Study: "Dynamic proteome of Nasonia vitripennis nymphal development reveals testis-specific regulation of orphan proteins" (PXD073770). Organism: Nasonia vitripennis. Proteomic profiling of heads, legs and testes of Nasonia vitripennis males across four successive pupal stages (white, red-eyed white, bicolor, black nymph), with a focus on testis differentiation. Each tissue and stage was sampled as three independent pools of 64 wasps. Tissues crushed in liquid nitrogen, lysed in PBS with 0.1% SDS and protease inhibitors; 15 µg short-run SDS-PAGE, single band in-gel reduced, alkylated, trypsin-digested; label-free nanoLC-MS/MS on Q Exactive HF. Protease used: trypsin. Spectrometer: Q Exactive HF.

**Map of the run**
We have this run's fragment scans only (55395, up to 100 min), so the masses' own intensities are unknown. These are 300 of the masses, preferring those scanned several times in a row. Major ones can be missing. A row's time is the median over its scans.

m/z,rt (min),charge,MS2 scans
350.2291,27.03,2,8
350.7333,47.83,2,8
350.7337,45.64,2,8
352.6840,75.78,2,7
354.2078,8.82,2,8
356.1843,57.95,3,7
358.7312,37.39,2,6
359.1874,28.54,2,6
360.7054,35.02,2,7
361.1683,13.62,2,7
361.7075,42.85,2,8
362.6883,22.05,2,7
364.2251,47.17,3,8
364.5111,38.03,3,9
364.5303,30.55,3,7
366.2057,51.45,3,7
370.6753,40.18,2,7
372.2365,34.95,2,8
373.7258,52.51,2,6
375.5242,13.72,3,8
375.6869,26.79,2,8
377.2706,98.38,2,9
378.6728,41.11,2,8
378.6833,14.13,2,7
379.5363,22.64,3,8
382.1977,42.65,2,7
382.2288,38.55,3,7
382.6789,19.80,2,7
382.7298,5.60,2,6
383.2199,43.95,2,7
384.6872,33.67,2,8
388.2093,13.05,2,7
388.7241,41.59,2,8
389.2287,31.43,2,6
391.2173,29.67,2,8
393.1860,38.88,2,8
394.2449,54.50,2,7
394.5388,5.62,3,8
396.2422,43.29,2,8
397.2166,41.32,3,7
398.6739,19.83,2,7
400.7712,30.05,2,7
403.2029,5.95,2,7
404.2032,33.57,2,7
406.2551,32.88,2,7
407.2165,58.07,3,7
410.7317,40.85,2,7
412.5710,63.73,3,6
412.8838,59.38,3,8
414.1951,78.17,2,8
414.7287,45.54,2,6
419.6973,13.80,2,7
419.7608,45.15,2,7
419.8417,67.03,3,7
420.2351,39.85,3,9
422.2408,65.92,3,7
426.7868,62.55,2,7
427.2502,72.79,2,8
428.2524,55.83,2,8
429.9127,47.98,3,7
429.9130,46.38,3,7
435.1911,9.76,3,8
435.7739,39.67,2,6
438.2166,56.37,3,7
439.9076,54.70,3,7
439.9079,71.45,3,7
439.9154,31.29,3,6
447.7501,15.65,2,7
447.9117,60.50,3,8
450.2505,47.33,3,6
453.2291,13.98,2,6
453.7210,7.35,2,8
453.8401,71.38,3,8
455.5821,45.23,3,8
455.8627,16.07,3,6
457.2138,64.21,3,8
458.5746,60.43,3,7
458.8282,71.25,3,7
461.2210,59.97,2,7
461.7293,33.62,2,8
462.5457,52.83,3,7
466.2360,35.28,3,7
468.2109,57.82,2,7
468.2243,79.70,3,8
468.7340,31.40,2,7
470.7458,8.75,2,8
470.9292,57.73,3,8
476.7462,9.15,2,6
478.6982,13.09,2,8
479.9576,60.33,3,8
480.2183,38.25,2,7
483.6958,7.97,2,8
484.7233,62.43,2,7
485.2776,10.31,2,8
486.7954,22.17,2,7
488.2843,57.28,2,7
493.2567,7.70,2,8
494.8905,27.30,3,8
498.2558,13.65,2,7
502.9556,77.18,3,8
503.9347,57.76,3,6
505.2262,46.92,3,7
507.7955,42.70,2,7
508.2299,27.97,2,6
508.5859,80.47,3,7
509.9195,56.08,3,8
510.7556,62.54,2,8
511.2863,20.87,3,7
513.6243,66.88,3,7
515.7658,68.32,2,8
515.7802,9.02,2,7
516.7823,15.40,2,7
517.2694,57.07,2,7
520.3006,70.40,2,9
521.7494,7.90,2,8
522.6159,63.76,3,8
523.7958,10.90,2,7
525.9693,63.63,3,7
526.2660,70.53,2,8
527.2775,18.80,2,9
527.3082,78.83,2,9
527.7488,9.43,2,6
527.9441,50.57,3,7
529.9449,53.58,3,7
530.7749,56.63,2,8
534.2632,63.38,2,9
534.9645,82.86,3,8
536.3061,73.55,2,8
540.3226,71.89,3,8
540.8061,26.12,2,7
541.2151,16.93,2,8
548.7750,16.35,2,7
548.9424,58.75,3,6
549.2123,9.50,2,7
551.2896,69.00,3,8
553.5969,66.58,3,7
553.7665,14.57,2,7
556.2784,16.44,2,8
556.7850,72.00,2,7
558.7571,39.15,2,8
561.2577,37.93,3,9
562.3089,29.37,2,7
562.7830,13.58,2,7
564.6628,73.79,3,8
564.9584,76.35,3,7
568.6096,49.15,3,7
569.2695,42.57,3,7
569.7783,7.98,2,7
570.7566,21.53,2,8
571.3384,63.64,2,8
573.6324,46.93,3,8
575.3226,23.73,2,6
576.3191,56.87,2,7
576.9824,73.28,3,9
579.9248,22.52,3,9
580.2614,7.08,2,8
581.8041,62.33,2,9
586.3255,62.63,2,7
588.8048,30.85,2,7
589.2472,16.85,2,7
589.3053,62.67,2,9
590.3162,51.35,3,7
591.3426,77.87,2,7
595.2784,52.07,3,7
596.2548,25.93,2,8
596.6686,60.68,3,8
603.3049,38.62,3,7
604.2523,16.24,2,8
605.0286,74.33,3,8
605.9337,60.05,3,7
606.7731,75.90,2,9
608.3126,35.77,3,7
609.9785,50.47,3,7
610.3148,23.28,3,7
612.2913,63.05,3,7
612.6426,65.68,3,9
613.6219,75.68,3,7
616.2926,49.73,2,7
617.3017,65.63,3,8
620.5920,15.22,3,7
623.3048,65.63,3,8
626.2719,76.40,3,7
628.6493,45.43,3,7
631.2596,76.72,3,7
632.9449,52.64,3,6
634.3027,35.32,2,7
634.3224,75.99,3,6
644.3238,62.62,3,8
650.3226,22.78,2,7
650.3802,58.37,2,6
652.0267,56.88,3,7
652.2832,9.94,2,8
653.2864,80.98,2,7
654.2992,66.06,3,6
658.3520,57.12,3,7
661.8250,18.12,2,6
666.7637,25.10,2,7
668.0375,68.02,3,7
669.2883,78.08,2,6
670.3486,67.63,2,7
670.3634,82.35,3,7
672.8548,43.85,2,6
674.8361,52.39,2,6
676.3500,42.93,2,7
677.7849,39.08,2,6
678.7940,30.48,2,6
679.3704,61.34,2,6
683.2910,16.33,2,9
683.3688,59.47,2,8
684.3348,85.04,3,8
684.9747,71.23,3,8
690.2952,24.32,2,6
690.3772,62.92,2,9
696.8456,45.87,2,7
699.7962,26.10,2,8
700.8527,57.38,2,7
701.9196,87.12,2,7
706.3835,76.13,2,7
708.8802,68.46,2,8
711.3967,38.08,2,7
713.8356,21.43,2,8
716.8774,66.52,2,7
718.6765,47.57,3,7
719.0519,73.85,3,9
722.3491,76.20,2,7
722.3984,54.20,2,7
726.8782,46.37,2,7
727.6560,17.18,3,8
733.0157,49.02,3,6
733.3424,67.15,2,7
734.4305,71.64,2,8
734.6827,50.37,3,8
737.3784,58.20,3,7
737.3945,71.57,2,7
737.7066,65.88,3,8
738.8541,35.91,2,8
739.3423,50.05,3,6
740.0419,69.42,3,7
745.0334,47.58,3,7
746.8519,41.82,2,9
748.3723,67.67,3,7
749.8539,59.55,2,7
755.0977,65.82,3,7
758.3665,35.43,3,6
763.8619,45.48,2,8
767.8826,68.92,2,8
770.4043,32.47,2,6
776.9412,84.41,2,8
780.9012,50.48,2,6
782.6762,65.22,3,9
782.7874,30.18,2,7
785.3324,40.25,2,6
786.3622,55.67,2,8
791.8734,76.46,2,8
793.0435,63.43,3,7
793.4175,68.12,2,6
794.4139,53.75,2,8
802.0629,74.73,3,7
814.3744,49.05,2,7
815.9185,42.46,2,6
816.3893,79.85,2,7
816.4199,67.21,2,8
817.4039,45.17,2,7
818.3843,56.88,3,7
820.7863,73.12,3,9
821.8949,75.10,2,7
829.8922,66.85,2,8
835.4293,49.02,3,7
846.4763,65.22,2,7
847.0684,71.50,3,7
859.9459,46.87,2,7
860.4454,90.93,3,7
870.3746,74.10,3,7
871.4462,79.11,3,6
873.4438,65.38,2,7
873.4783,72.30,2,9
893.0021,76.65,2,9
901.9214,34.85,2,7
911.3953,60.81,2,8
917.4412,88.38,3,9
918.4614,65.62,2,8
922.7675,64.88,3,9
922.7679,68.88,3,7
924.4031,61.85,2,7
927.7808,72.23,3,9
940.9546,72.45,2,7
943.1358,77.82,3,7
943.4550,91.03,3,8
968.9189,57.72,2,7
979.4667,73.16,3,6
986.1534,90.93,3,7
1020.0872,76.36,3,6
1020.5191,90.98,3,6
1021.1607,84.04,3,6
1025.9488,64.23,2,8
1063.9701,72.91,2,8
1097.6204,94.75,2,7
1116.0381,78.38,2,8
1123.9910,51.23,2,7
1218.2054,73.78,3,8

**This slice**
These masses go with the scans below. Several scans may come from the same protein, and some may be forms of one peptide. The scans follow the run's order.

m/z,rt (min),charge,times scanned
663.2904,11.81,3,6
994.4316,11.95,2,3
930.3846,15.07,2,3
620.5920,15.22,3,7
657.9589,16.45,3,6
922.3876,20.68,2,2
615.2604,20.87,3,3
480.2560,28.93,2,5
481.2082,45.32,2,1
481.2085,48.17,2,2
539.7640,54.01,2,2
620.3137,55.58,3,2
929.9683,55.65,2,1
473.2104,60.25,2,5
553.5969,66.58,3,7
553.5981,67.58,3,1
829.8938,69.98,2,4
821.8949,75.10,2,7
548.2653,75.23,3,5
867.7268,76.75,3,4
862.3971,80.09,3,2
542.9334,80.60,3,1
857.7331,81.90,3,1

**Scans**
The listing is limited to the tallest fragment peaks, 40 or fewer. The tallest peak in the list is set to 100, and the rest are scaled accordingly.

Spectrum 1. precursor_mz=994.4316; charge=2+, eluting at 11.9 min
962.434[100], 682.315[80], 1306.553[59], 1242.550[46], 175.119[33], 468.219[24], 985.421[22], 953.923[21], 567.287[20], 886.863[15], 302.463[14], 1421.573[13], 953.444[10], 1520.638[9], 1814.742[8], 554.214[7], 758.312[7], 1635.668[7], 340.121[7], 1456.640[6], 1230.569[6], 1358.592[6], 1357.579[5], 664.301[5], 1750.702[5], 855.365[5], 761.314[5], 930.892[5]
Ranked matches: {"KSHDVDGPQHEYM[Oxidation]TGDR": "probable, 90%"}
Fragment assignments: 175.119 y1, 468.219 b4, 567.287 b5, 664.301 b6-H2O, 682.315 b6, 758.312 y6, 886.863 y15²⁺, 962.434 precursor-CH4SO²⁺, 985.421 precursor-H2O²⁺, 1242.550 y11-CH4SO, 1306.553 y11, 1357.579 y12-CH4SO, 1358.592 y12-CH4SO iso1, 1421.573 y12, 1456.640 y13-CH4SO, 1520.638 y13, 1635.668 y14

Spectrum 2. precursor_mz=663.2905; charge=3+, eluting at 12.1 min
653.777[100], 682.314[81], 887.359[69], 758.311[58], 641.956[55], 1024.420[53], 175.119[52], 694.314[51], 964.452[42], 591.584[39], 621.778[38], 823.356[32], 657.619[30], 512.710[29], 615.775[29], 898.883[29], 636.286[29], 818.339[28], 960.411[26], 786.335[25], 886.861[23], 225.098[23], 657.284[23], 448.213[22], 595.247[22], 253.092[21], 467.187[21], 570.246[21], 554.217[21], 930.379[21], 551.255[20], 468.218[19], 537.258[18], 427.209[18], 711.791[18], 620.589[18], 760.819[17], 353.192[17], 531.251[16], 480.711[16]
Same neutral mass as scan 1, in a different charge state and at about the same time. Recurring here: that scan's b4, b6, y1, y6 and y15²⁺.
Ranked matches: {"KSHDVDGPQHEYM[Oxidation]TGDR": "secure, 99%"}
Fragment assignments: 175.119 y1, 225.098 int(SH), 253.092 int(HD), 353.192 b3, 448.213 y4, 467.187 int(HDVD), 468.218 b4, 480.711 y8-CH4SO²⁺, 512.710 y8²⁺, 531.251 y5-CH4SO, 551.255 b10²⁺, 591.584 y15³⁺, 595.247 y5, 615.775 b11²⁺, 620.589 y16³⁺, 621.778 y11-CH4SO²⁺, 641.956 precursor-CH4SO³⁺, 653.777 y11²⁺, 657.284 precursor-H2O³⁺, 657.619 precursor-NH3³⁺, 682.314 b6, 694.314 y6-CH4SO, 758.311 y6, 760.819 y13²⁺, 786.335 y14-CH4SO²⁺, 818.339 y14²⁺, 823.356 y7-CH4SO, 886.861 y15²⁺, 887.359 y7, 930.379 y16²⁺, 960.411 y8-CH4SO, 964.452 b9, 1024.420 y8

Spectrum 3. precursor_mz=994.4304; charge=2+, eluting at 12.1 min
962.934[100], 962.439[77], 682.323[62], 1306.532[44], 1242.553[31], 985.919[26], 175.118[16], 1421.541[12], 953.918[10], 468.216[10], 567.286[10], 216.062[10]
The same precursor as scan 1 and at about the same time. Recurring here: that scan's b4, b5, b6, y1 and y11.
Ranked matches: {"KSHDVDGPQHEYM[Oxidation]TGDR": "probable, 90%"}
Fragment assignments: 175.118 y1, 468.216 b4, 567.286 b5, 682.323 b6, 985.919 precursor-NH3²⁺, 1306.532 y11

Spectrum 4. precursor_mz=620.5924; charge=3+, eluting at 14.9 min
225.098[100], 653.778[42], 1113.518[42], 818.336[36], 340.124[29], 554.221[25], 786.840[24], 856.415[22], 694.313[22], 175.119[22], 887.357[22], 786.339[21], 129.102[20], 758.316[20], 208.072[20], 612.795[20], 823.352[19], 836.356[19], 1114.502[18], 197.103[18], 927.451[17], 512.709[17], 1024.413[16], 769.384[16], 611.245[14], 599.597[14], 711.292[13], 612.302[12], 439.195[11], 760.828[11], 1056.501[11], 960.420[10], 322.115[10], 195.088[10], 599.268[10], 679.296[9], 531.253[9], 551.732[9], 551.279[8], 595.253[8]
Relative to scan 3, the neutral mass is about 128.09 Da lighter. Recurring here: scan 3's y1. Moved by the same mass: that scan's b4 to 340.124 (b3 here), b5 to 439.195 (b4 here), b6 to 554.221 (b5 here).
Ranked matches: {"SHDVDGPQHEYM[Oxidation]TGDR": "secure, 99%"}
Fragment assignments: 175.119 y1, 197.103 a2, 225.098 b2, 322.115 b3-H2O, 340.124 b3, 439.195 b4, 512.709 y8²⁺, 531.253 y5-CH4SO, 551.732 b10²⁺, 554.221 b5, 595.253 y5, 611.245 b6, 653.778 y11²⁺, 679.296 y12-CH4SO²⁺, 694.313 y6-CH4SO, 711.292 y12²⁺, 758.316 y6, 760.828 y13²⁺, 786.339 y14-CH4SO²⁺, 786.840 y14-CH4SO²⁺ iso1, 818.336 y14²⁺, 836.356 b8, 887.357 y7, 960.420 y8-CH4SO, 1024.413 y8
Probably mixed in: KGEASFASTTSR (2+, m/z 621.31): 551.279 y5, 769.384 y7, 856.415 y8, 927.451 y9, 1056.501 y10, 1113.518 y11

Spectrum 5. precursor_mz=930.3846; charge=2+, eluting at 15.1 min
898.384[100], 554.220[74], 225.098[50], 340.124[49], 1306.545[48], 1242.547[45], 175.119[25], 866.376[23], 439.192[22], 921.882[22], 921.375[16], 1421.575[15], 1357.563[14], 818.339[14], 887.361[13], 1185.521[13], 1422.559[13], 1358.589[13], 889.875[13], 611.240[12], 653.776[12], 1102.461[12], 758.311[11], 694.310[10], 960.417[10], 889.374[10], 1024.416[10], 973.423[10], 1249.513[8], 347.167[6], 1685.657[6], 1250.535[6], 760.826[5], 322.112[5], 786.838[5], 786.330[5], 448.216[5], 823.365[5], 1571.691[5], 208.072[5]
The same neutral mass as scan 4, at another charge and at about the same time. The peaks in common include that scan's b6, y1, y6, y7, y8, y11²⁺, y13²⁺ and y14²⁺.
Ranked matches: {"SHDVDGPQHEYM[Oxidation]TGDR": "secure, 99%"}
Fragment assignments: 175.119 y1, 225.098 b2, 322.112 b3-H2O, 340.124 b3, 347.167 y3, 439.192 b4, 448.216 y4, 554.220 b5, 611.240 b6, 653.776 y11²⁺, 694.310 y6-CH4SO, 758.311 y6, 760.826 y13²⁺, 818.339 y14²⁺, 887.361 y7, 898.384 precursor-CH4SO²⁺, 921.375 precursor-H2O²⁺, 921.882 precursor-NH3²⁺, 960.417 y8-CH4SO, 973.423 b9, 1024.416 y8, 1102.461 b10, 1185.521 y10-CH4SO, 1242.547 y11-CH4SO, 1249.513 y10, 1306.545 y11, 1421.575 y12, 1685.657 b15

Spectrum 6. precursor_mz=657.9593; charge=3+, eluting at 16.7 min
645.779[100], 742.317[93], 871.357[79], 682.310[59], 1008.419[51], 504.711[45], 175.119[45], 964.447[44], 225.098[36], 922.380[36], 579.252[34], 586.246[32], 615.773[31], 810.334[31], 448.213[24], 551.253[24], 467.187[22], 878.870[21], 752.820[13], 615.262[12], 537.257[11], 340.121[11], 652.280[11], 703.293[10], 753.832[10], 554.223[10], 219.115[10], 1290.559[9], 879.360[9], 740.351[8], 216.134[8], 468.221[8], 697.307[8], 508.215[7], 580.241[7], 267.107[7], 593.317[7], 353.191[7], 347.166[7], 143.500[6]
Against scan 3, the neutral mass is about 15.99 Da lighter. Shared peaks include scan 3's b4, b6 and y1. Moved by the same mass: that scan's y11 to 1290.559.
Ranked matches: {"KSHDVDGPQHEYMTGDR": "secure, 99%"}
Fragment assignments: 175.119 y1, 216.134 b2, 225.098 int(SH), 267.107 int(HE), 340.121 int(SHD), 347.166 y3, 353.191 b3, 448.213 y4, 467.187 int(HDVD), 468.221 b4, 504.711 y8²⁺, 551.253 b10²⁺, 579.252 y5, 586.246 y15³⁺, 615.262 y16³⁺, 615.773 b11²⁺, 645.779 y11²⁺, 652.280 precursor-NH3³⁺, 682.310 b6, 697.307 b12²⁺, 703.293 y12²⁺, 742.317 y6, 752.820 y13²⁺, 753.832 b13-H2O²⁺, 810.334 y14²⁺, 871.357 y7, 878.870 y15²⁺, 922.380 y16²⁺, 964.447 b9, 1008.419 y8, 1290.559 y11

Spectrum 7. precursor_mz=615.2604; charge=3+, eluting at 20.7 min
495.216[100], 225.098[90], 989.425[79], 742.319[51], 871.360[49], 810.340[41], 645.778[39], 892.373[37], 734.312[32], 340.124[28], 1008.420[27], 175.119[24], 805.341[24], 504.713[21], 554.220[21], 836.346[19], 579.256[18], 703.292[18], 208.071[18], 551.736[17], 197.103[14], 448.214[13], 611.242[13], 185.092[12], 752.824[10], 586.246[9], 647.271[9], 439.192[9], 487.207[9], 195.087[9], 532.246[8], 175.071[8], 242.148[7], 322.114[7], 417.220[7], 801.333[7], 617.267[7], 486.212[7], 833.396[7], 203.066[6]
Relative to scan 5, this peptide measures about 16.00 Da lighter. The peaks in common include scan 5's b2, b3, b4, b5, b6, y1 and y4. Moved by the same mass, divided by the ion's charge: that scan's y6 to 742.319, y7 to 871.360, y8 to 1008.420, y11²⁺ to 645.778, y13²⁺ to 752.824.
Ranked matches: {"SHDVDGPQHEYMTGDR": "secure, 99%"}
Fragment assignments: 175.119 y1, 197.103 a2, 225.098 b2, 322.114 b3-H2O, 340.124 b3, 439.192 b4, 448.214 y4, 487.207 b9²⁺, 504.713 y8²⁺, 551.736 b10²⁺, 554.220 b5, 579.256 y5, 586.246 y15³⁺, 611.242 b6, 617.267 y10²⁺, 645.778 y11²⁺, 703.292 y12²⁺, 742.319 y6, 752.824 y13²⁺, 801.333 y14-H2O²⁺, 810.340 y14²⁺, 836.346 b8, 871.360 y7, 1008.420 y8
Probably mixed in: GALPSASDDNQR (2+, m/z 615.79): 242.148 b3, 417.220 y3, 532.246 y4, 647.271 y5, 805.341 y7, 892.373 y8, 989.425 y9

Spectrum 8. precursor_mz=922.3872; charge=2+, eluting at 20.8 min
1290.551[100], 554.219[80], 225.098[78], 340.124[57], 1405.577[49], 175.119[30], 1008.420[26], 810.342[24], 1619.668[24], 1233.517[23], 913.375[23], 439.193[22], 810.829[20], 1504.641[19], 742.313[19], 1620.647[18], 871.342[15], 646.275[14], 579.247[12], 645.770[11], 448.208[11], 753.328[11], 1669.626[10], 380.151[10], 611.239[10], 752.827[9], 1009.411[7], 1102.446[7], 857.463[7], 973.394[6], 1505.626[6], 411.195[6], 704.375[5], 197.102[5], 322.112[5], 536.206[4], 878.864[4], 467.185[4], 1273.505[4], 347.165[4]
The same neutral mass as scan 7, at another charge and at about the same time. Recurring here: scan 7's y4, y5, y6, y7, y8, y11²⁺, y13²⁺ and y14²⁺.
Ranked matches: {"SHDVDGPQHEYMTGDR": "secure, 99%"}
Fragment assignments: 175.119 y1, 197.102 a2, 225.098 b2, 322.112 b3-H2O, 340.124 b3, 347.165 y3, 411.195 a4, 439.193 b4, 448.208 y4, 467.185 int(HDVD), 536.206 b5-H2O, 554.219 b5, 579.247 y5, 611.239 b6, 645.770 y11²⁺, 646.275 y11²⁺ iso1, 742.313 y6, 752.827 y13²⁺, 753.328 y13²⁺ iso1, 810.342 y14²⁺, 871.342 y7, 878.864 y15²⁺, 913.375 precursor-H2O²⁺, 973.394 b9, 1008.420 y8, 1102.446 b10, 1233.517 y10, 1273.505 y11-NH3, 1290.551 y11, 1405.577 y12, 1504.641 y13, 1619.668 y14, 1669.626 b15

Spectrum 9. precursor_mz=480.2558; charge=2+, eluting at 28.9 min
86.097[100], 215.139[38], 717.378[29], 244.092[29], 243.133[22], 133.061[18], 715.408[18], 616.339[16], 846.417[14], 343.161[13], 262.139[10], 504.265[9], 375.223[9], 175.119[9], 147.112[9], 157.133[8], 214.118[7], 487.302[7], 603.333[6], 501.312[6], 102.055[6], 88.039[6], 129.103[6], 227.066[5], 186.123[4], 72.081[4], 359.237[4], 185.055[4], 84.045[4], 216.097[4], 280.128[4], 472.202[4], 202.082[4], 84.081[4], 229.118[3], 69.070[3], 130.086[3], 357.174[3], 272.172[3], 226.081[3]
Ranked matches: {"IENVEIDK": "secure, 99%"}
Fragment assignments: 72.081 immonium V, 84.045 immonium E-H2O, 84.081 immonium K-NH3, 86.097 immonium L/I, 88.039 immonium D, 102.055 immonium E, 129.103 y1-H2O, 130.086 y1-NH3, 147.112 y1, 186.123 int(NV-CO), 214.118 int(NV), 215.139 a2, 216.097 int(EN-CO), 226.081 int(EN-H2O), 229.118 int(VE), 243.133 b2, 244.092 int(EN), 262.139 y2, 343.161 int(ENV), 357.174 b3, 375.223 y3, 472.202 int(ENVE), 504.265 y4, 603.333 y5, 717.378 y6, 846.417 y7

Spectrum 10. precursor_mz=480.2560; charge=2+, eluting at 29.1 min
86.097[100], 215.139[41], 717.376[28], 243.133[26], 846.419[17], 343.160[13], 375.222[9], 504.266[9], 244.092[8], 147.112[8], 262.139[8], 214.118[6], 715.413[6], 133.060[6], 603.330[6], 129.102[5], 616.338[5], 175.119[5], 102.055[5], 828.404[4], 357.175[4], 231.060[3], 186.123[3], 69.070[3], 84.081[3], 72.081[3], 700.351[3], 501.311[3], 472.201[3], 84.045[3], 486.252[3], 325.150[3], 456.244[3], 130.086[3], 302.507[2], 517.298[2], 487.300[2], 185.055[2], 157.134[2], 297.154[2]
The same precursor as scan 9 and at about the same time. Recurring here: that scan's b3, y1, y2, y3, y4, y5, y6 and y7.
Ranked matches: {"IENVEIDK": "secure, 99%"}
Fragment assignments: 72.081 immonium V, 84.045 immonium E-H2O, 84.081 immonium K-NH3, 86.097 immonium L/I, 102.055 immonium E, 129.102 y1-H2O, 130.086 y1-NH3, 147.112 y1, 186.123 int(NV-CO), 214.118 int(NV), 215.139 a2, 243.133 b2, 244.092 int(EN), 262.139 y2, 325.150 int(ENV-H2O), 343.160 int(ENV), 357.175 b3, 375.222 y3, 456.244 b4, 472.201 int(ENVE), 486.252 y4-H2O, 504.266 y4, 603.330 y5, 700.351 y6-NH3, 717.376 y6, 828.404 y7-H2O, 846.419 y7

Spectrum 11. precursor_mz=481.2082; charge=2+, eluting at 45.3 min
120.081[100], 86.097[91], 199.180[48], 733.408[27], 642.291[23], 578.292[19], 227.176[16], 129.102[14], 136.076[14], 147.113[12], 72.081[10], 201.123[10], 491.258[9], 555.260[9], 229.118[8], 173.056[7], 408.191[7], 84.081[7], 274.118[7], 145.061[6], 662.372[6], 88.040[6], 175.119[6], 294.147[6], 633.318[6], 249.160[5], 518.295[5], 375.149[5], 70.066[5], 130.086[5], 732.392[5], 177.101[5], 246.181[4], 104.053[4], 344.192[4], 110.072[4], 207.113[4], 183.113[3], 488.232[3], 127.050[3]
Ranked matches: {"DGFSFNM[Oxidation]K": "secure, 99%"}
Fragment assignments: 84.081 immonium K-NH3, 88.040 a1, 104.053 immonium M, 120.081 immonium F, 129.102 y1-H2O, 130.086 y1-NH3, 145.061 a2, 147.113 y1, 173.056 b2, 294.147 y2, 344.192 y3-CH4SO, 408.191 y3, 491.258 y4-CH4SO, 555.260 y4, 578.292 y5-CH4SO, 642.291 y5

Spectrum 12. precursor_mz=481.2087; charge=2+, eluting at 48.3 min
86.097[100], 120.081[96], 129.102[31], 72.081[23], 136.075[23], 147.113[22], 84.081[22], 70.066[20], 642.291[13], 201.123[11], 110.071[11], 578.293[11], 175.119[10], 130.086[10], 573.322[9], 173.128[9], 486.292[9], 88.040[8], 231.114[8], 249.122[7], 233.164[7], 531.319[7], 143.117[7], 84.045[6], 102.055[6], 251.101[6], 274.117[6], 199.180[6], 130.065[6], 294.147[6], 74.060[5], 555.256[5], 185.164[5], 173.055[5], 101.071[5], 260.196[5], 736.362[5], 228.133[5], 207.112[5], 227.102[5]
Same precursor as scan 11, but 3 min later. Shared peaks include scan 11's b2, y1, y2, y4 and y5.
Ranked matches: {"DGFSFNM[Oxidation]K": "secure, 99%"}
Fragment assignments: 84.081 immonium K-NH3, 88.040 a1, 120.081 immonium F, 129.102 y1-H2O, 130.086 y1-NH3, 147.113 y1, 173.055 b2, 294.147 y2, 555.256 y4, 578.293 y5-CH4SO, 642.291 y5

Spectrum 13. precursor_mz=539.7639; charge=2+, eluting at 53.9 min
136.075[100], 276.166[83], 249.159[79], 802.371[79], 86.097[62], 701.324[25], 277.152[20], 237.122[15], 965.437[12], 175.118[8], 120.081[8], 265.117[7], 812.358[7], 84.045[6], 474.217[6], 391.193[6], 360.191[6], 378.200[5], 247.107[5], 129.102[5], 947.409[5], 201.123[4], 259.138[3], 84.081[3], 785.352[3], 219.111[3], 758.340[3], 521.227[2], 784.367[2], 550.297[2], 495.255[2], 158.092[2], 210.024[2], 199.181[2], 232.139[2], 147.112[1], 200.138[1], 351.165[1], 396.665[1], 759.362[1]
Ranked matches: {"LYTYFDTR": "secure, 99%"}
Fragment assignments: 86.097 immonium L/I, 120.081 immonium F, 136.075 immonium Y, 158.092 y1-NH3, 175.118 y1, 237.122 int(YT-CO), 247.107 int(YT-H2O), 249.159 a2, 259.138 y2-NH3, 265.117 int(YT), 276.166 y2, 277.152 b2, 351.165 y5²⁺, 360.191 b3-H2O, 378.200 b3, 391.193 y3, 474.217 y7-H2O²⁺, 701.324 y5, 784.367 y6-H2O, 785.352 b6-H2O, 802.371 y6, 965.437 y7

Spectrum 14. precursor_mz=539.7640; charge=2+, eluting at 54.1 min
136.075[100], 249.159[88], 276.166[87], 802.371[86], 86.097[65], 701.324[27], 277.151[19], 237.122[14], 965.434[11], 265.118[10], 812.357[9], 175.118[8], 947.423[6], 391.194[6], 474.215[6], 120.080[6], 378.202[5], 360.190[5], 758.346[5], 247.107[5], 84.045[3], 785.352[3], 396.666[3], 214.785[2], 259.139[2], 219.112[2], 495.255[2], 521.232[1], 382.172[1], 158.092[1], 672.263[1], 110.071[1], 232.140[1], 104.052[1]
The same precursor as scan 13 and at about the same time. Recurring here: that scan's b2, b3, y1, y2, y3, y5, y6 and y7.
Ranked matches: {"LYTYFDTR": "secure, 99%"}
Fragment assignments: 86.097 immonium L/I, 120.080 immonium F, 136.075 immonium Y, 158.092 y1-NH3, 175.118 y1, 237.122 int(YT-CO), 247.107 int(YT-H2O), 249.159 a2, 259.139 y2-NH3, 265.118 int(YT), 276.166 y2, 277.151 b2, 360.190 b3-H2O, 378.202 b3, 391.194 y3, 474.215 y7-H2O²⁺, 521.232 y4-NH3, 701.324 y5, 785.352 b6-H2O, 802.371 y6, 947.423 y7-H2O, 965.434 y7

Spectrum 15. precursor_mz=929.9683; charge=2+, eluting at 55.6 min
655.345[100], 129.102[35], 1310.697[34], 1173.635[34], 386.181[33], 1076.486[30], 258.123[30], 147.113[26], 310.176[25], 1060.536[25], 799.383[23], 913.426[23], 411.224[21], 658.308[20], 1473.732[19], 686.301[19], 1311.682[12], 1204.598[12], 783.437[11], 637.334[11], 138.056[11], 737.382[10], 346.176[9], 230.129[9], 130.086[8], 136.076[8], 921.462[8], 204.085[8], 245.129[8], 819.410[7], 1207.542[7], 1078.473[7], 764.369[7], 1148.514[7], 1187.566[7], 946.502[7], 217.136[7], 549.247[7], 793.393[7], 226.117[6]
Ranked matches: {"AWQYHLNYKPFTYK": "secure, 99%"}
Fragment assignments: 129.102 y1-H2O, 130.086 y1-NH3, 136.076 immonium Y, 147.113 y1, 230.129 a2, 245.129 int(PF), 258.123 b2, 310.176 y2, 346.176 int(PFT), 386.181 b3, 411.224 y3, 549.247 b4, 637.334 y5-H2O, 655.345 y5, 658.308 a5, 686.301 b5, 737.382 y11²⁺, 783.437 y6, 799.383 b6, 913.426 b7, 921.462 precursor-NH3²⁺, 946.502 y7, 1060.536 y8, 1076.486 b8, 1173.635 y9, 1187.566 b9-NH3, 1204.598 b9, 1310.697 y10, 1473.732 y11

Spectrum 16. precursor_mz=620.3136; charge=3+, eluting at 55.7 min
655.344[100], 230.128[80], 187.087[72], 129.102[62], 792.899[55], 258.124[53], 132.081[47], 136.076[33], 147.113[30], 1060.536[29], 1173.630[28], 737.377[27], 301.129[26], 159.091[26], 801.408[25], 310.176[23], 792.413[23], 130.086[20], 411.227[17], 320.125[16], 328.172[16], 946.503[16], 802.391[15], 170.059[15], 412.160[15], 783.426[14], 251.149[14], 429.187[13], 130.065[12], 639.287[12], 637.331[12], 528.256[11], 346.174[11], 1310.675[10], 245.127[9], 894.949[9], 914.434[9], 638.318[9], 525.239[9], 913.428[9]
Same neutral mass as scan 15, in a different charge state and at about the same time. Recurring here: scan 15's y3, y5, y6, y7, y8, y9, y10 and y11²⁺.
Ranked matches: {"AWQYHLNYKPFTYK": "secure, 99%"}
Fragment assignments: 129.102 y1-H2O, 130.086 y1-NH3, 136.076 immonium Y, 147.113 y1, 159.091 immonium W, 230.128 a2, 245.127 int(PF), 251.149 int(HL), 258.124 b2, 301.129 int(YH), 310.176 y2, 328.172 y5²⁺, 346.174 int(PFT), 411.227 y3, 429.187 int(QYH), 528.256 int(YHLN), 637.331 y5-H2O, 638.318 y5-NH3, 655.344 y5, 737.377 y11²⁺, 783.426 y6, 792.413 y12-H2O²⁺, 792.899 y12-NH3²⁺, 801.408 y12²⁺, 913.428 b7, 914.434 b7 iso1, 946.503 y7, 1060.536 y8, 1173.630 y9, 1310.675 y10

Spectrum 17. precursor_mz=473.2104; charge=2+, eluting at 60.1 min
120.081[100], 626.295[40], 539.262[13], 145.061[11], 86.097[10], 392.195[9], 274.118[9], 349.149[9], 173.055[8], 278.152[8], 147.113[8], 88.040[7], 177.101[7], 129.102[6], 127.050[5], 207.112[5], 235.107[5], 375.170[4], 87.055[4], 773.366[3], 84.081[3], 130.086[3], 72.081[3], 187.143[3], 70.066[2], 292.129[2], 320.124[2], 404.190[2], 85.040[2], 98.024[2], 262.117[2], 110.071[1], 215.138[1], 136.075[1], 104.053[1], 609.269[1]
Against scan 11, this peptide measures about 16.00 Da lighter. Shared peaks include scan 11's b2 and y1. Shifted by that mass: scan 11's y2 to 278.152, y3 to 392.195, y4 to 539.262, y5 to 626.295.
Ranked matches: {"DGFSFNMK": "secure, 99%"}
Fragment assignments: 84.081 immonium K-NH3, 87.055 immonium N, 88.040 a1, 104.053 immonium M, 120.081 immonium F, 129.102 y1-H2O, 130.086 y1-NH3, 145.061 a2, 147.113 y1, 173.055 b2, 207.112 int(FS-CO), 235.107 int(FS), 262.117 int(FN), 278.152 y2, 292.129 a3, 320.124 b3, 349.149 int(SFN), 375.170 y3-NH3, 392.195 y3, 539.262 y4, 609.269 y5-NH3, 626.295 y5, 773.366 y6

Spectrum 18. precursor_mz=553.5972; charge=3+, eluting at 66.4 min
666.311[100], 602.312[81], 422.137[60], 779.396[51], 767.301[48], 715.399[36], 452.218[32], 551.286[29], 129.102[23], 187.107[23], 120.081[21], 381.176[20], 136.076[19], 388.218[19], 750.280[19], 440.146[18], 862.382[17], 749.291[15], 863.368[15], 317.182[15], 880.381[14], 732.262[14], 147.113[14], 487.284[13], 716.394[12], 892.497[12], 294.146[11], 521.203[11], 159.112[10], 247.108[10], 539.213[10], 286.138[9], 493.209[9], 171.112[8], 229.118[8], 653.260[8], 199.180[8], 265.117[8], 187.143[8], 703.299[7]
Ranked matches: {"EYM[Oxidation]VNNLIDVASM[Oxidation]K": "secure, 99%"}
Fragment assignments: 129.102 y1-H2O, 136.076 immonium Y, 147.113 y1, 171.112 int(VA), 229.118 int(ID), 265.117 a2, 286.138 int(DVA), 294.146 y2, 317.182 y3-CH4SO, 381.176 y3, 388.218 y4-CH4SO, 422.137 b3-H2O, 440.146 b3, 452.218 y4, 487.284 y5-CH4SO, 521.203 b4-H2O, 539.213 b4, 551.286 y5, 602.312 y6-CH4SO, 653.260 b5, 666.311 y6, 703.299 b6-CH4SO, 715.399 y7-CH4SO, 749.291 b6-H2O, 750.280 b6-NH3, 767.301 b6, 779.396 y7, 862.382 b7-H2O, 863.368 b7-NH3, 880.381 b7, 892.497 y8

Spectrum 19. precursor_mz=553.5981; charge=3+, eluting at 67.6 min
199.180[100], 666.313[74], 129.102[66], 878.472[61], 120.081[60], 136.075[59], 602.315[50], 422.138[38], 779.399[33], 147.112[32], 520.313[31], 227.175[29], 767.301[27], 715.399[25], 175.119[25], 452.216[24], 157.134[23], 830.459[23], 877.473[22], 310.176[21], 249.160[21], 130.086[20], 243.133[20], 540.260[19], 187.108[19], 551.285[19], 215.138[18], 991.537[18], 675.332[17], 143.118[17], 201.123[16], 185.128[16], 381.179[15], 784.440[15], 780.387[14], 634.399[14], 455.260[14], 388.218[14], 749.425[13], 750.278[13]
The same precursor as scan 18. Shared peaks include that scan's b6, y1, y3, y4, y5, y6 and y7.
Ranked matches: {"EYM[Oxidation]VNNLIDVASM[Oxidation]K": "secure, 99%"}
Fragment assignments: 129.102 y1-H2O, 130.086 y1-NH3, 136.075 immonium Y, 147.112 y1, 381.179 y3, 388.218 y4-CH4SO, 422.138 b3-H2O, 452.216 y4, 455.260 int(NNLI), 551.285 y5, 602.315 y6-CH4SO, 666.313 y6, 715.399 y7-CH4SO, 750.278 b6-NH3, 767.301 b6, 779.399 y7

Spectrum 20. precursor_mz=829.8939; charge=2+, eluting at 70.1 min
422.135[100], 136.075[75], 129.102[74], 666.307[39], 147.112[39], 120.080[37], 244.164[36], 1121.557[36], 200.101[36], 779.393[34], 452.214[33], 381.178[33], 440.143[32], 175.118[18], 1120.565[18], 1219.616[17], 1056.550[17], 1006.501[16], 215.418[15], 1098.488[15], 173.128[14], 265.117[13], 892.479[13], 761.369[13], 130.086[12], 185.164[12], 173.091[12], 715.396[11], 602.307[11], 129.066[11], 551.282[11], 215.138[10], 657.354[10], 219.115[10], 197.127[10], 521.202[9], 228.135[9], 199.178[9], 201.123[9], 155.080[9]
The same neutral mass as scan 19, in a different charge state, but 3 min later. Shared peaks include scan 19's y1, y3, y4, y5, y6 and y7.
Ranked matches: {"EYM[Oxidation]VNNLIDVASM[Oxidation]K": "secure, 99%"}
Fragment assignments: 129.102 y1-H2O, 130.086 y1-NH3, 136.075 immonium Y, 147.112 y1, 228.135 int(NL), 265.117 a2, 381.178 y3, 422.135 b3-H2O, 440.143 b3, 452.214 y4, 521.202 b4-H2O, 551.282 y5, 602.307 y6-CH4SO, 666.307 y6, 715.396 y7-CH4SO, 779.393 y7, 892.479 y8, 1120.565 y10, 1219.616 y11

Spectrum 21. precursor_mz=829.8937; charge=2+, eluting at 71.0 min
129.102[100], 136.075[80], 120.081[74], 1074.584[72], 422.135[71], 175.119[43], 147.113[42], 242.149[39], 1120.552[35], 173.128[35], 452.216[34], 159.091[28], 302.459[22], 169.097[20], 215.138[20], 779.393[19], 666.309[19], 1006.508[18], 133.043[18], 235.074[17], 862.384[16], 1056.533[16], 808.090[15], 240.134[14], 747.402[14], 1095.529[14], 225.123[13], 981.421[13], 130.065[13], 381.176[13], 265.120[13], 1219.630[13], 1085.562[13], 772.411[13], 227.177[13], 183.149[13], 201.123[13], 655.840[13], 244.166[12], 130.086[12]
The same neutral mass as scan 19, in a different charge state, but 3 min later. Shared peaks include scan 19's y1, y3, y4, y6 and y7.
Ranked matches: {"EYM[Oxidation]VNNLIDVASM[Oxidation]K": "secure, 99%"}
Fragment assignments: 129.102 y1-H2O, 130.086 y1-NH3, 136.075 immonium Y, 147.113 y1, 265.120 a2, 381.176 y3, 422.135 b3-H2O, 452.216 y4, 666.309 y6, 779.393 y7, 862.384 b7-H2O, 1006.508 y9, 1120.552 y10, 1219.630 y11

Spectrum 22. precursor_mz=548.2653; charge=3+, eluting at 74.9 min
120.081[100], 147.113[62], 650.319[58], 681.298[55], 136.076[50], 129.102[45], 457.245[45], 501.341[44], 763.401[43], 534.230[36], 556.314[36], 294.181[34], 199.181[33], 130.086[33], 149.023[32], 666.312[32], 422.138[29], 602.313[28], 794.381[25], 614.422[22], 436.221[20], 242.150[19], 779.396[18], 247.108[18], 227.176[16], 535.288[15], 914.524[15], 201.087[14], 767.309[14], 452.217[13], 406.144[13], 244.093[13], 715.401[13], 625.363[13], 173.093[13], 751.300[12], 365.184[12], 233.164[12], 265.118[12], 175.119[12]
Compared with scan 18, this peptide measures about 16.00 Da lighter. Shared peaks include that scan's b6 and y1. Shifted by that mass: that scan's y3 to 365.184, y4 to 436.221, y5 to 535.288, y6 to 650.319, y7 to 763.401.
Ranked matches: {"EYM[Oxidation]VNNLIDVASMK": "secure, 99%"}
Fragment assignments: 129.102 y1-H2O, 130.086 y1-NH3, 136.076 immonium Y, 147.113 y1, 265.118 a2, 365.184 y3, 422.138 b3-H2O, 436.221 y4, 535.288 y5, 602.313 y11²⁺, 650.319 y6, 763.401 y7, 767.309 b6

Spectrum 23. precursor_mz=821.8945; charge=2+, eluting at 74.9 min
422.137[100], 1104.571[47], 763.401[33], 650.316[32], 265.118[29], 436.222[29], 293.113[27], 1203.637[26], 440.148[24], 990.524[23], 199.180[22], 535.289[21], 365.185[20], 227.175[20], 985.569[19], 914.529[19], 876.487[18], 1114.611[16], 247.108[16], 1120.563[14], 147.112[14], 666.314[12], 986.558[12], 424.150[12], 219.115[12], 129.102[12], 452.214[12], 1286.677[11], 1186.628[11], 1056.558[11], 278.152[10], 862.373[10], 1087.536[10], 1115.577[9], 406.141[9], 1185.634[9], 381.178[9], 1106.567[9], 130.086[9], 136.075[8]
Same neutral mass as scan 22, in a different charge state and at about the same time. Shared peaks include scan 22's y1, y3, y4, y5, y6 and y7.
Ranked matches: {"EYM[Oxidation]VNNLIDVASMK": "secure, 99%"}
Fragment assignments: 129.102 y1-H2O, 130.086 y1-NH3, 136.075 immonium Y, 147.112 y1, 199.180 int(LI-CO), 227.175 int(LI), 265.118 a2, 278.152 y2, 293.113 b2, 365.185 y3, 422.137 b3-H2O, 436.222 y4, 440.148 b3, 535.289 y5, 650.316 y6, 763.401 y7, 862.373 b7-H2O, 876.487 y8, 990.524 y9, 1087.536 y10-NH3, 1104.571 y10, 1185.634 y11-H2O, 1186.628 y11-H2O iso1, 1203.637 y11, 1286.677 y12-CH4SO

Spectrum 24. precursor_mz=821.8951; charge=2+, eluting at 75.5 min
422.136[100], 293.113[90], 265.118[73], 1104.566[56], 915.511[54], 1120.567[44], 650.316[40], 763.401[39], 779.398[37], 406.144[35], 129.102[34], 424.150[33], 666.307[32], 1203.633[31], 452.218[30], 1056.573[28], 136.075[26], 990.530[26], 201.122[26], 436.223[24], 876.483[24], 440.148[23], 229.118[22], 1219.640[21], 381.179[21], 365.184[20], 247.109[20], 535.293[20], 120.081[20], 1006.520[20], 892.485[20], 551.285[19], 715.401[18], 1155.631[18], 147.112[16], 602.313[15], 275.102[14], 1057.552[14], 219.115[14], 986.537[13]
Same precursor as scan 23. The peaks in common include scan 23's y4, y5, y6, y7, y8, y9, y10 and y11.
Ranked matches: {"EYM[Oxidation]VNNLIDVASMK": "probable, 85%", "EYMVNNLIDVASM[Oxidation]K": "outside chance, 10%"}
The peaks do not settle the modification site.
Fragment assignments, taking the likeliest candidate: 129.102 y1-H2O, 136.075 immonium Y, 147.112 y1, 201.122 int(ID-CO), 219.115 int(M[Oxidation]V-CO), 229.118 int(ID), 247.109 int(M[Oxidation]V), 265.118 a2, 275.102 b2-H2O, 293.113 b2, 365.184 y3, 422.136 b3-H2O, 436.223 y4, 440.148 b3, 535.293 y5, 650.316 y6, 763.401 y7, 876.483 y8, 990.530 y9, 1104.566 y10, 1203.633 y11

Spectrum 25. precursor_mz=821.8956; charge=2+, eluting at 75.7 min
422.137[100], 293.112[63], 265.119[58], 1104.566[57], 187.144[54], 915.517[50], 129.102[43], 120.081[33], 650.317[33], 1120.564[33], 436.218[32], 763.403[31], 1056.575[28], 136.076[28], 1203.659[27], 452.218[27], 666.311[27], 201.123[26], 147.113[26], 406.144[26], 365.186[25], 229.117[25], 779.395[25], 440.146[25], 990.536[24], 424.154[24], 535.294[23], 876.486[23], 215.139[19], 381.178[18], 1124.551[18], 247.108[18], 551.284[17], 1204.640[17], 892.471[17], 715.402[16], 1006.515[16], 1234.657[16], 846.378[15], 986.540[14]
The same precursor as scan 24 and at about the same time. The peaks in common include scan 24's y4, y5, y6, y7, y8, y9, y10 and y11.
Ranked matches: {"EYM[Oxidation]VNNLIDVASMK": "favoured, 65%", "EYMVNNLIDVASM[Oxidation]K": "outside chance, 30%"}
The peaks do not settle the modification site.
Fragment assignments, taking the likeliest candidate: 129.102 y1-H2O, 136.076 immonium Y, 147.113 y1, 201.123 int(ID-CO), 229.117 int(ID), 265.119 a2, 293.112 b2, 365.186 y3, 422.137 b3-H2O, 436.218 y4, 440.146 b3, 535.294 y5, 650.317 y6, 763.403 y7, 876.486 y8, 990.536 y9, 1104.566 y10, 1203.659 y11

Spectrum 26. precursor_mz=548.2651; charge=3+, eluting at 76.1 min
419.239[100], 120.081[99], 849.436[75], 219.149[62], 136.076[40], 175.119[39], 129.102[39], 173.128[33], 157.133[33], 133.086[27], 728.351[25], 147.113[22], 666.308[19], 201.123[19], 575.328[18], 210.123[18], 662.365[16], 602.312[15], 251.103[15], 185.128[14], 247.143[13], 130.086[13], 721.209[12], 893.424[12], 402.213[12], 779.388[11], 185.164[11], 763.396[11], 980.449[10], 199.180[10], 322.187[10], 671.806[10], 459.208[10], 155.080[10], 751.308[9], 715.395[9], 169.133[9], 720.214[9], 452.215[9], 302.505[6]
Relative to scan 18, the neutral mass is about 16.00 Da lighter. Recurring here: scan 18's y1, y4, y6 and y7. Shifted by that mass: that scan's b6 to 751.308.
Ranked matches: {"EYMVNNLIDVASM[Oxidation]K": "probable, 90%"}
Fragment assignments: 129.102 y1-H2O, 130.086 y1-NH3, 136.076 immonium Y, 147.113 y1, 452.215 y4, 602.312 y6-CH4SO, 666.308 y6, 715.395 y7-CH4SO, 751.308 b6, 779.388 y7

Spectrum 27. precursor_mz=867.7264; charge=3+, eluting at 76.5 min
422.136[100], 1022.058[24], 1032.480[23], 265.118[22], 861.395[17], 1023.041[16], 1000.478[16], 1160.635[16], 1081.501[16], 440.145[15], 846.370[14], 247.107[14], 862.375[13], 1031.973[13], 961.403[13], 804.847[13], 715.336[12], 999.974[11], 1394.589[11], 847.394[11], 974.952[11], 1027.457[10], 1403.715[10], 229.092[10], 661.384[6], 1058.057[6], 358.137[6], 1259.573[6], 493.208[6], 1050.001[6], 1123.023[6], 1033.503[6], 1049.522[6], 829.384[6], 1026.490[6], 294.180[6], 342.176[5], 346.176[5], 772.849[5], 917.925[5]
Ranked matches: {"EYM[Oxidation]VNNLIDVASMKDGFSFNM[Dioxidation]K": "outside chance, 25%", "EYM[Oxidation]VNNLIDVASM[Dioxidation]KDGFSFNMK": "outside chance, 10%"}
The peaks do not settle the modification site.
Fragment assignments, taking the likeliest candidate: 229.092 int(NN), 247.107 int(M[Oxidation]V), 265.118 a2, 342.176 int(NNL), 422.136 b3-H2O, 440.145 b3, 804.847 y14²⁺, 861.395 y15²⁺, 862.375 y7, 917.925 y16²⁺, 974.952 y17²⁺, 1031.973 y18²⁺, 1032.480 y18²⁺ iso1, 1081.501 y19²⁺, 1394.589 y12

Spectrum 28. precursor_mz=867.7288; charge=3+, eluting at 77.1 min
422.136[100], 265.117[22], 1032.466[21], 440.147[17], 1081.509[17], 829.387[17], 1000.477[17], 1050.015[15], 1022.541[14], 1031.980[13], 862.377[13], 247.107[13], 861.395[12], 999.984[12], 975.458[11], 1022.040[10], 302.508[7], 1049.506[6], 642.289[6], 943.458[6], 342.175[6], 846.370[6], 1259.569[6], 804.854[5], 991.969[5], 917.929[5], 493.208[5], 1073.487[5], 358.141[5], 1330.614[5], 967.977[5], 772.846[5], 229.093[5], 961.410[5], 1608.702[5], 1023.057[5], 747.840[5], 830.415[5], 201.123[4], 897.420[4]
Ranked matches: {"EYM[Oxidation]VNNLIDVASMKDGFSFNM[Dioxidation]K": "outside chance, 25%", "EYM[Oxidation]VNNLIDVASM[Dioxidation]KDGFSFNMK": "outside chance, 10%"}
The peaks do not settle the modification site.
Fragment assignments, taking the likeliest candidate: 229.093 int(NN), 265.117 a2, 342.175 int(NNL), 422.136 b3-H2O, 440.147 b3, 804.854 y14²⁺, 861.395 y15²⁺, 862.377 y7, 917.929 y16²⁺, 975.458 b8-H2O, 1031.980 y18²⁺, 1081.509 y19²⁺, 1608.702 y14

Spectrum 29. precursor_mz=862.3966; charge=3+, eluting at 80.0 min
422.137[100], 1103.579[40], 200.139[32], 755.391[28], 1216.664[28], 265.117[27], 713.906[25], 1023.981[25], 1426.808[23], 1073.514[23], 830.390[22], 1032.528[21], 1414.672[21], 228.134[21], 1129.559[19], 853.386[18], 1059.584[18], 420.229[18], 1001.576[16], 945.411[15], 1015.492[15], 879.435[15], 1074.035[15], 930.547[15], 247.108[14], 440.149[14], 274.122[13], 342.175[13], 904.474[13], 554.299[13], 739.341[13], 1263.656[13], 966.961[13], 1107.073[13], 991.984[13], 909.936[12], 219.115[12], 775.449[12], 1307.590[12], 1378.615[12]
Relative to scan 20, the neutral mass is about 926.39 Da heavier. The peaks in common include scan 20's b3. Shifted by that mass: that scan's y1 to 1073.514 (y9 here), y3 to 1307.590 (y11 here), y4 to 1378.615 (y12 here).
Ranked matches: {"EYM[Oxidation]VNNLIDVASM[Oxidation]KDGFSFNMK": "secure, 98%"}
Fragment assignments: 265.117 a2, 342.175 int(NNL), 422.137 b3-H2O, 440.149 b3, 739.341 y13²⁺, 830.390 y7, 853.386 y15²⁺, 909.936 y16²⁺, 945.411 y8, 966.961 y17²⁺, 1023.981 b18²⁺, 1073.514 y9, 1307.590 y11, 1378.615 y12

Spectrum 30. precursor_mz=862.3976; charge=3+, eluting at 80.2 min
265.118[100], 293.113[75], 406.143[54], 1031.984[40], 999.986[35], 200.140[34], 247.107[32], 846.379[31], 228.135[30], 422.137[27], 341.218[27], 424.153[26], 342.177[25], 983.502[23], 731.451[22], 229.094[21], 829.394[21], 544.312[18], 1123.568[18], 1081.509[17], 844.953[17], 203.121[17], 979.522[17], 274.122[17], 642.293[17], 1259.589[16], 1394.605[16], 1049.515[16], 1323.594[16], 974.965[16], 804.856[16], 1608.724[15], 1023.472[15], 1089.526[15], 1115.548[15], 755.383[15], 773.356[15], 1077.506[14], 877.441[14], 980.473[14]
Ranked matches: {"EYMVNNLIDVASM[Oxidation]KDGFSFNM[Oxidation]K": "probable, 90%"}
Fragment assignments: 200.140 int(NL-CO), 228.135 int(NL), 229.094 int(NN), 265.118 a2, 293.113 b2, 341.218 int(NLI), 342.177 int(NNL), 406.143 b3-H2O, 424.153 b3, 642.293 y5, 804.856 y14²⁺, 846.379 y7, 974.965 y17²⁺, 999.986 y18-CH4SO²⁺, 1023.472 y18-NH3²⁺, 1031.984 y18²⁺, 1049.515 y19-CH4SO²⁺, 1081.509 y19²⁺, 1323.594 y11, 1394.605 y12, 1608.724 y14

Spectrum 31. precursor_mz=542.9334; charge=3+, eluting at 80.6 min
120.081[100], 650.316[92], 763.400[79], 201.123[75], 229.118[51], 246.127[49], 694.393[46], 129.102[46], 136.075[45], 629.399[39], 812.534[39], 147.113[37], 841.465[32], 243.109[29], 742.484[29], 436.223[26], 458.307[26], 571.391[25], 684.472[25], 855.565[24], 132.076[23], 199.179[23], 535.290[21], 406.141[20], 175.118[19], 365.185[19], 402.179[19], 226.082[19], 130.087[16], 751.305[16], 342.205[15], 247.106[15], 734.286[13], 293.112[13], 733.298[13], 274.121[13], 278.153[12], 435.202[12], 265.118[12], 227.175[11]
Against scan 26, this peptide measures about 16.00 Da lighter. Shared peaks include scan 26's b6 and y1. Shifted by that mass: scan 26's y4 to 436.223, y6 to 650.316, y7 to 763.400.
Ranked matches: {"EYMVNNLIDVASMK": "secure, 99%"}
Fragment assignments: 129.102 y1-H2O, 130.087 y1-NH3, 136.075 immonium Y, 147.113 y1, 265.118 a2, 278.153 y2, 293.112 b2, 365.185 y3, 406.141 b3-H2O, 436.223 y4, 535.290 y5, 650.316 y6, 733.298 b6-H2O, 734.286 b6-NH3, 751.305 b6, 763.400 y7

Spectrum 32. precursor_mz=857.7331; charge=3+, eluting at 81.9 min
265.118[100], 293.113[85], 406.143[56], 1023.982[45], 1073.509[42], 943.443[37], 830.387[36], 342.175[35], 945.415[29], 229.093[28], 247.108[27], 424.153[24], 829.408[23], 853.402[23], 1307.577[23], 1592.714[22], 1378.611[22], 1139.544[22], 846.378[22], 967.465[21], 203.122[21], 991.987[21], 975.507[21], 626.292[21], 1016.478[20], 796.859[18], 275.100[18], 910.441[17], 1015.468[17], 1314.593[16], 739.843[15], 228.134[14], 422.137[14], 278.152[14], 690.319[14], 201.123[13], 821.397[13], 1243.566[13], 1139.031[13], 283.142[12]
Ranked matches: {"EYMVNNLIDVASM[Oxidation]KDGFSFNMK picked at isotope +2": "secure, 99%"}
Fragment assignments: 228.134 int(NL), 229.093 int(NN), 265.118 a2, 275.100 b2-H2O, 278.152 y2, 293.113 b2, 342.175 int(NNL), 406.143 b3-H2O, 424.153 b3, 626.292 y5, 796.859 y14²⁺, 821.397 y15-CH4SO²⁺, 830.387 y7, 846.378 b7-H2O, 853.402 y15²⁺, 945.415 y8, 991.987 y18-CH4SO²⁺, 1015.468 y18-NH3²⁺, 1023.982 y18²⁺, 1073.509 y9, 1139.031 y20²⁺, 1307.577 y11, 1378.611 y12, 1592.714 y14

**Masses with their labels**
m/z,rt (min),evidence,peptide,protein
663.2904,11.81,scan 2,KSHDVDGPQHEYM[Oxidation]TGDR,Uncharacterized protein (A0A7M7TCF4)
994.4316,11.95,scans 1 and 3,KSHDVDGPQHEYM[Oxidation]TGDR,Uncharacterized protein (A0A7M7TCF4)
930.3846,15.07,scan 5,SHDVDGPQHEYM[Oxidation]TGDR,Uncharacterized protein (A0A7M7TCF4)
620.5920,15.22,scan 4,SHDVDGPQHEYM[Oxidation]TGDR,Uncharacterized protein (A0A7M7TCF4)
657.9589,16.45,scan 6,KSHDVDGPQHEYMTGDR,Uncharacterized protein (A0A7M7TCF4)
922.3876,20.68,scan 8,SHDVDGPQHEYMTGDR,Uncharacterized protein (A0A7M7TCF4)
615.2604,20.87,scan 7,SHDVDGPQHEYMTGDR,Uncharacterized protein (A0A7M7TCF4)
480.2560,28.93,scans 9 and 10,IENVEIDK,Uncharacterized protein (A0A7M7TCF4)
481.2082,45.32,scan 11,DGFSFNM[Oxidation]K,Uncharacterized protein (A0A7M7TCF4)
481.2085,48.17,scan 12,DGFSFNM[Oxidation]K,Uncharacterized protein (A0A7M7TCF4)
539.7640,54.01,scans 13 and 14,LYTYFDTR,Uncharacterized protein (A0A7M7TCF4)
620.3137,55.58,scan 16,AWQYHLNYKPFTYK,Uncharacterized protein (A0A7M7TCF4)
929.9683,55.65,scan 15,AWQYHLNYKPFTYK,Uncharacterized protein (A0A7M7TCF4)
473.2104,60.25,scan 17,DGFSFNMK,Uncharacterized protein (A0A7M7TCF4)
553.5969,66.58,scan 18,EYM[Oxidation]VNNLIDVASM[Oxidation]K,Uncharacterized protein (A0A7M7TCF4)
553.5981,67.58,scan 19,EYM[Oxidation]VNNLIDVASM[Oxidation]K,Uncharacterized protein (A0A7M7TCF4)
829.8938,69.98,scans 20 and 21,EYM[Oxidation]VNNLIDVASM[Oxidation]K,Uncharacterized protein (A0A7M7TCF4)
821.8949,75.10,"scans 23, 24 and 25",EYM[Oxidation]VNNLIDVASMK,Uncharacterized protein (A0A7M7TCF4)
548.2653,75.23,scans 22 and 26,EYM[Oxidation]VNNLIDVASMK,Uncharacterized protein (A0A7M7TCF4)
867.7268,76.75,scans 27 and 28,EYM[Oxidation]VNNLIDVASMKDGFSFNM[Dioxidation]K (only a guess),"Uncharacterized protein (A0A7M7TCF4), if the peptide is right"
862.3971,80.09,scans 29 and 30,EYM[Oxidation]VNNLIDVASM[Oxidation]KDGFSFNMK,Uncharacterized protein (A0A7M7TCF4)
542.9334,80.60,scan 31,EYMVNNLIDVASMK,Uncharacterized protein (A0A7M7TCF4)
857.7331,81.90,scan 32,EYMVNNLIDVASM[Oxidation]KDGFSFNMK picked at isotope +2,Uncharacterized protein (A0A7M7TCF4)

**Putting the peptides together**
- Scans 1, 2, 3, 4, 5, 6, 7, 8, 9, 10, 11, 12, 13, 14, 15, 16, 17, 18, 19, 20, 21, 22, 23, 24, 25, 26, 29, 30, 31 and 32: 8 peptides of Uncharacterized protein (A0A7M7TCF4). These scans cover residues 471-522 and 579-595 of its 782 residues. Scans 27 and 28 may belong here too.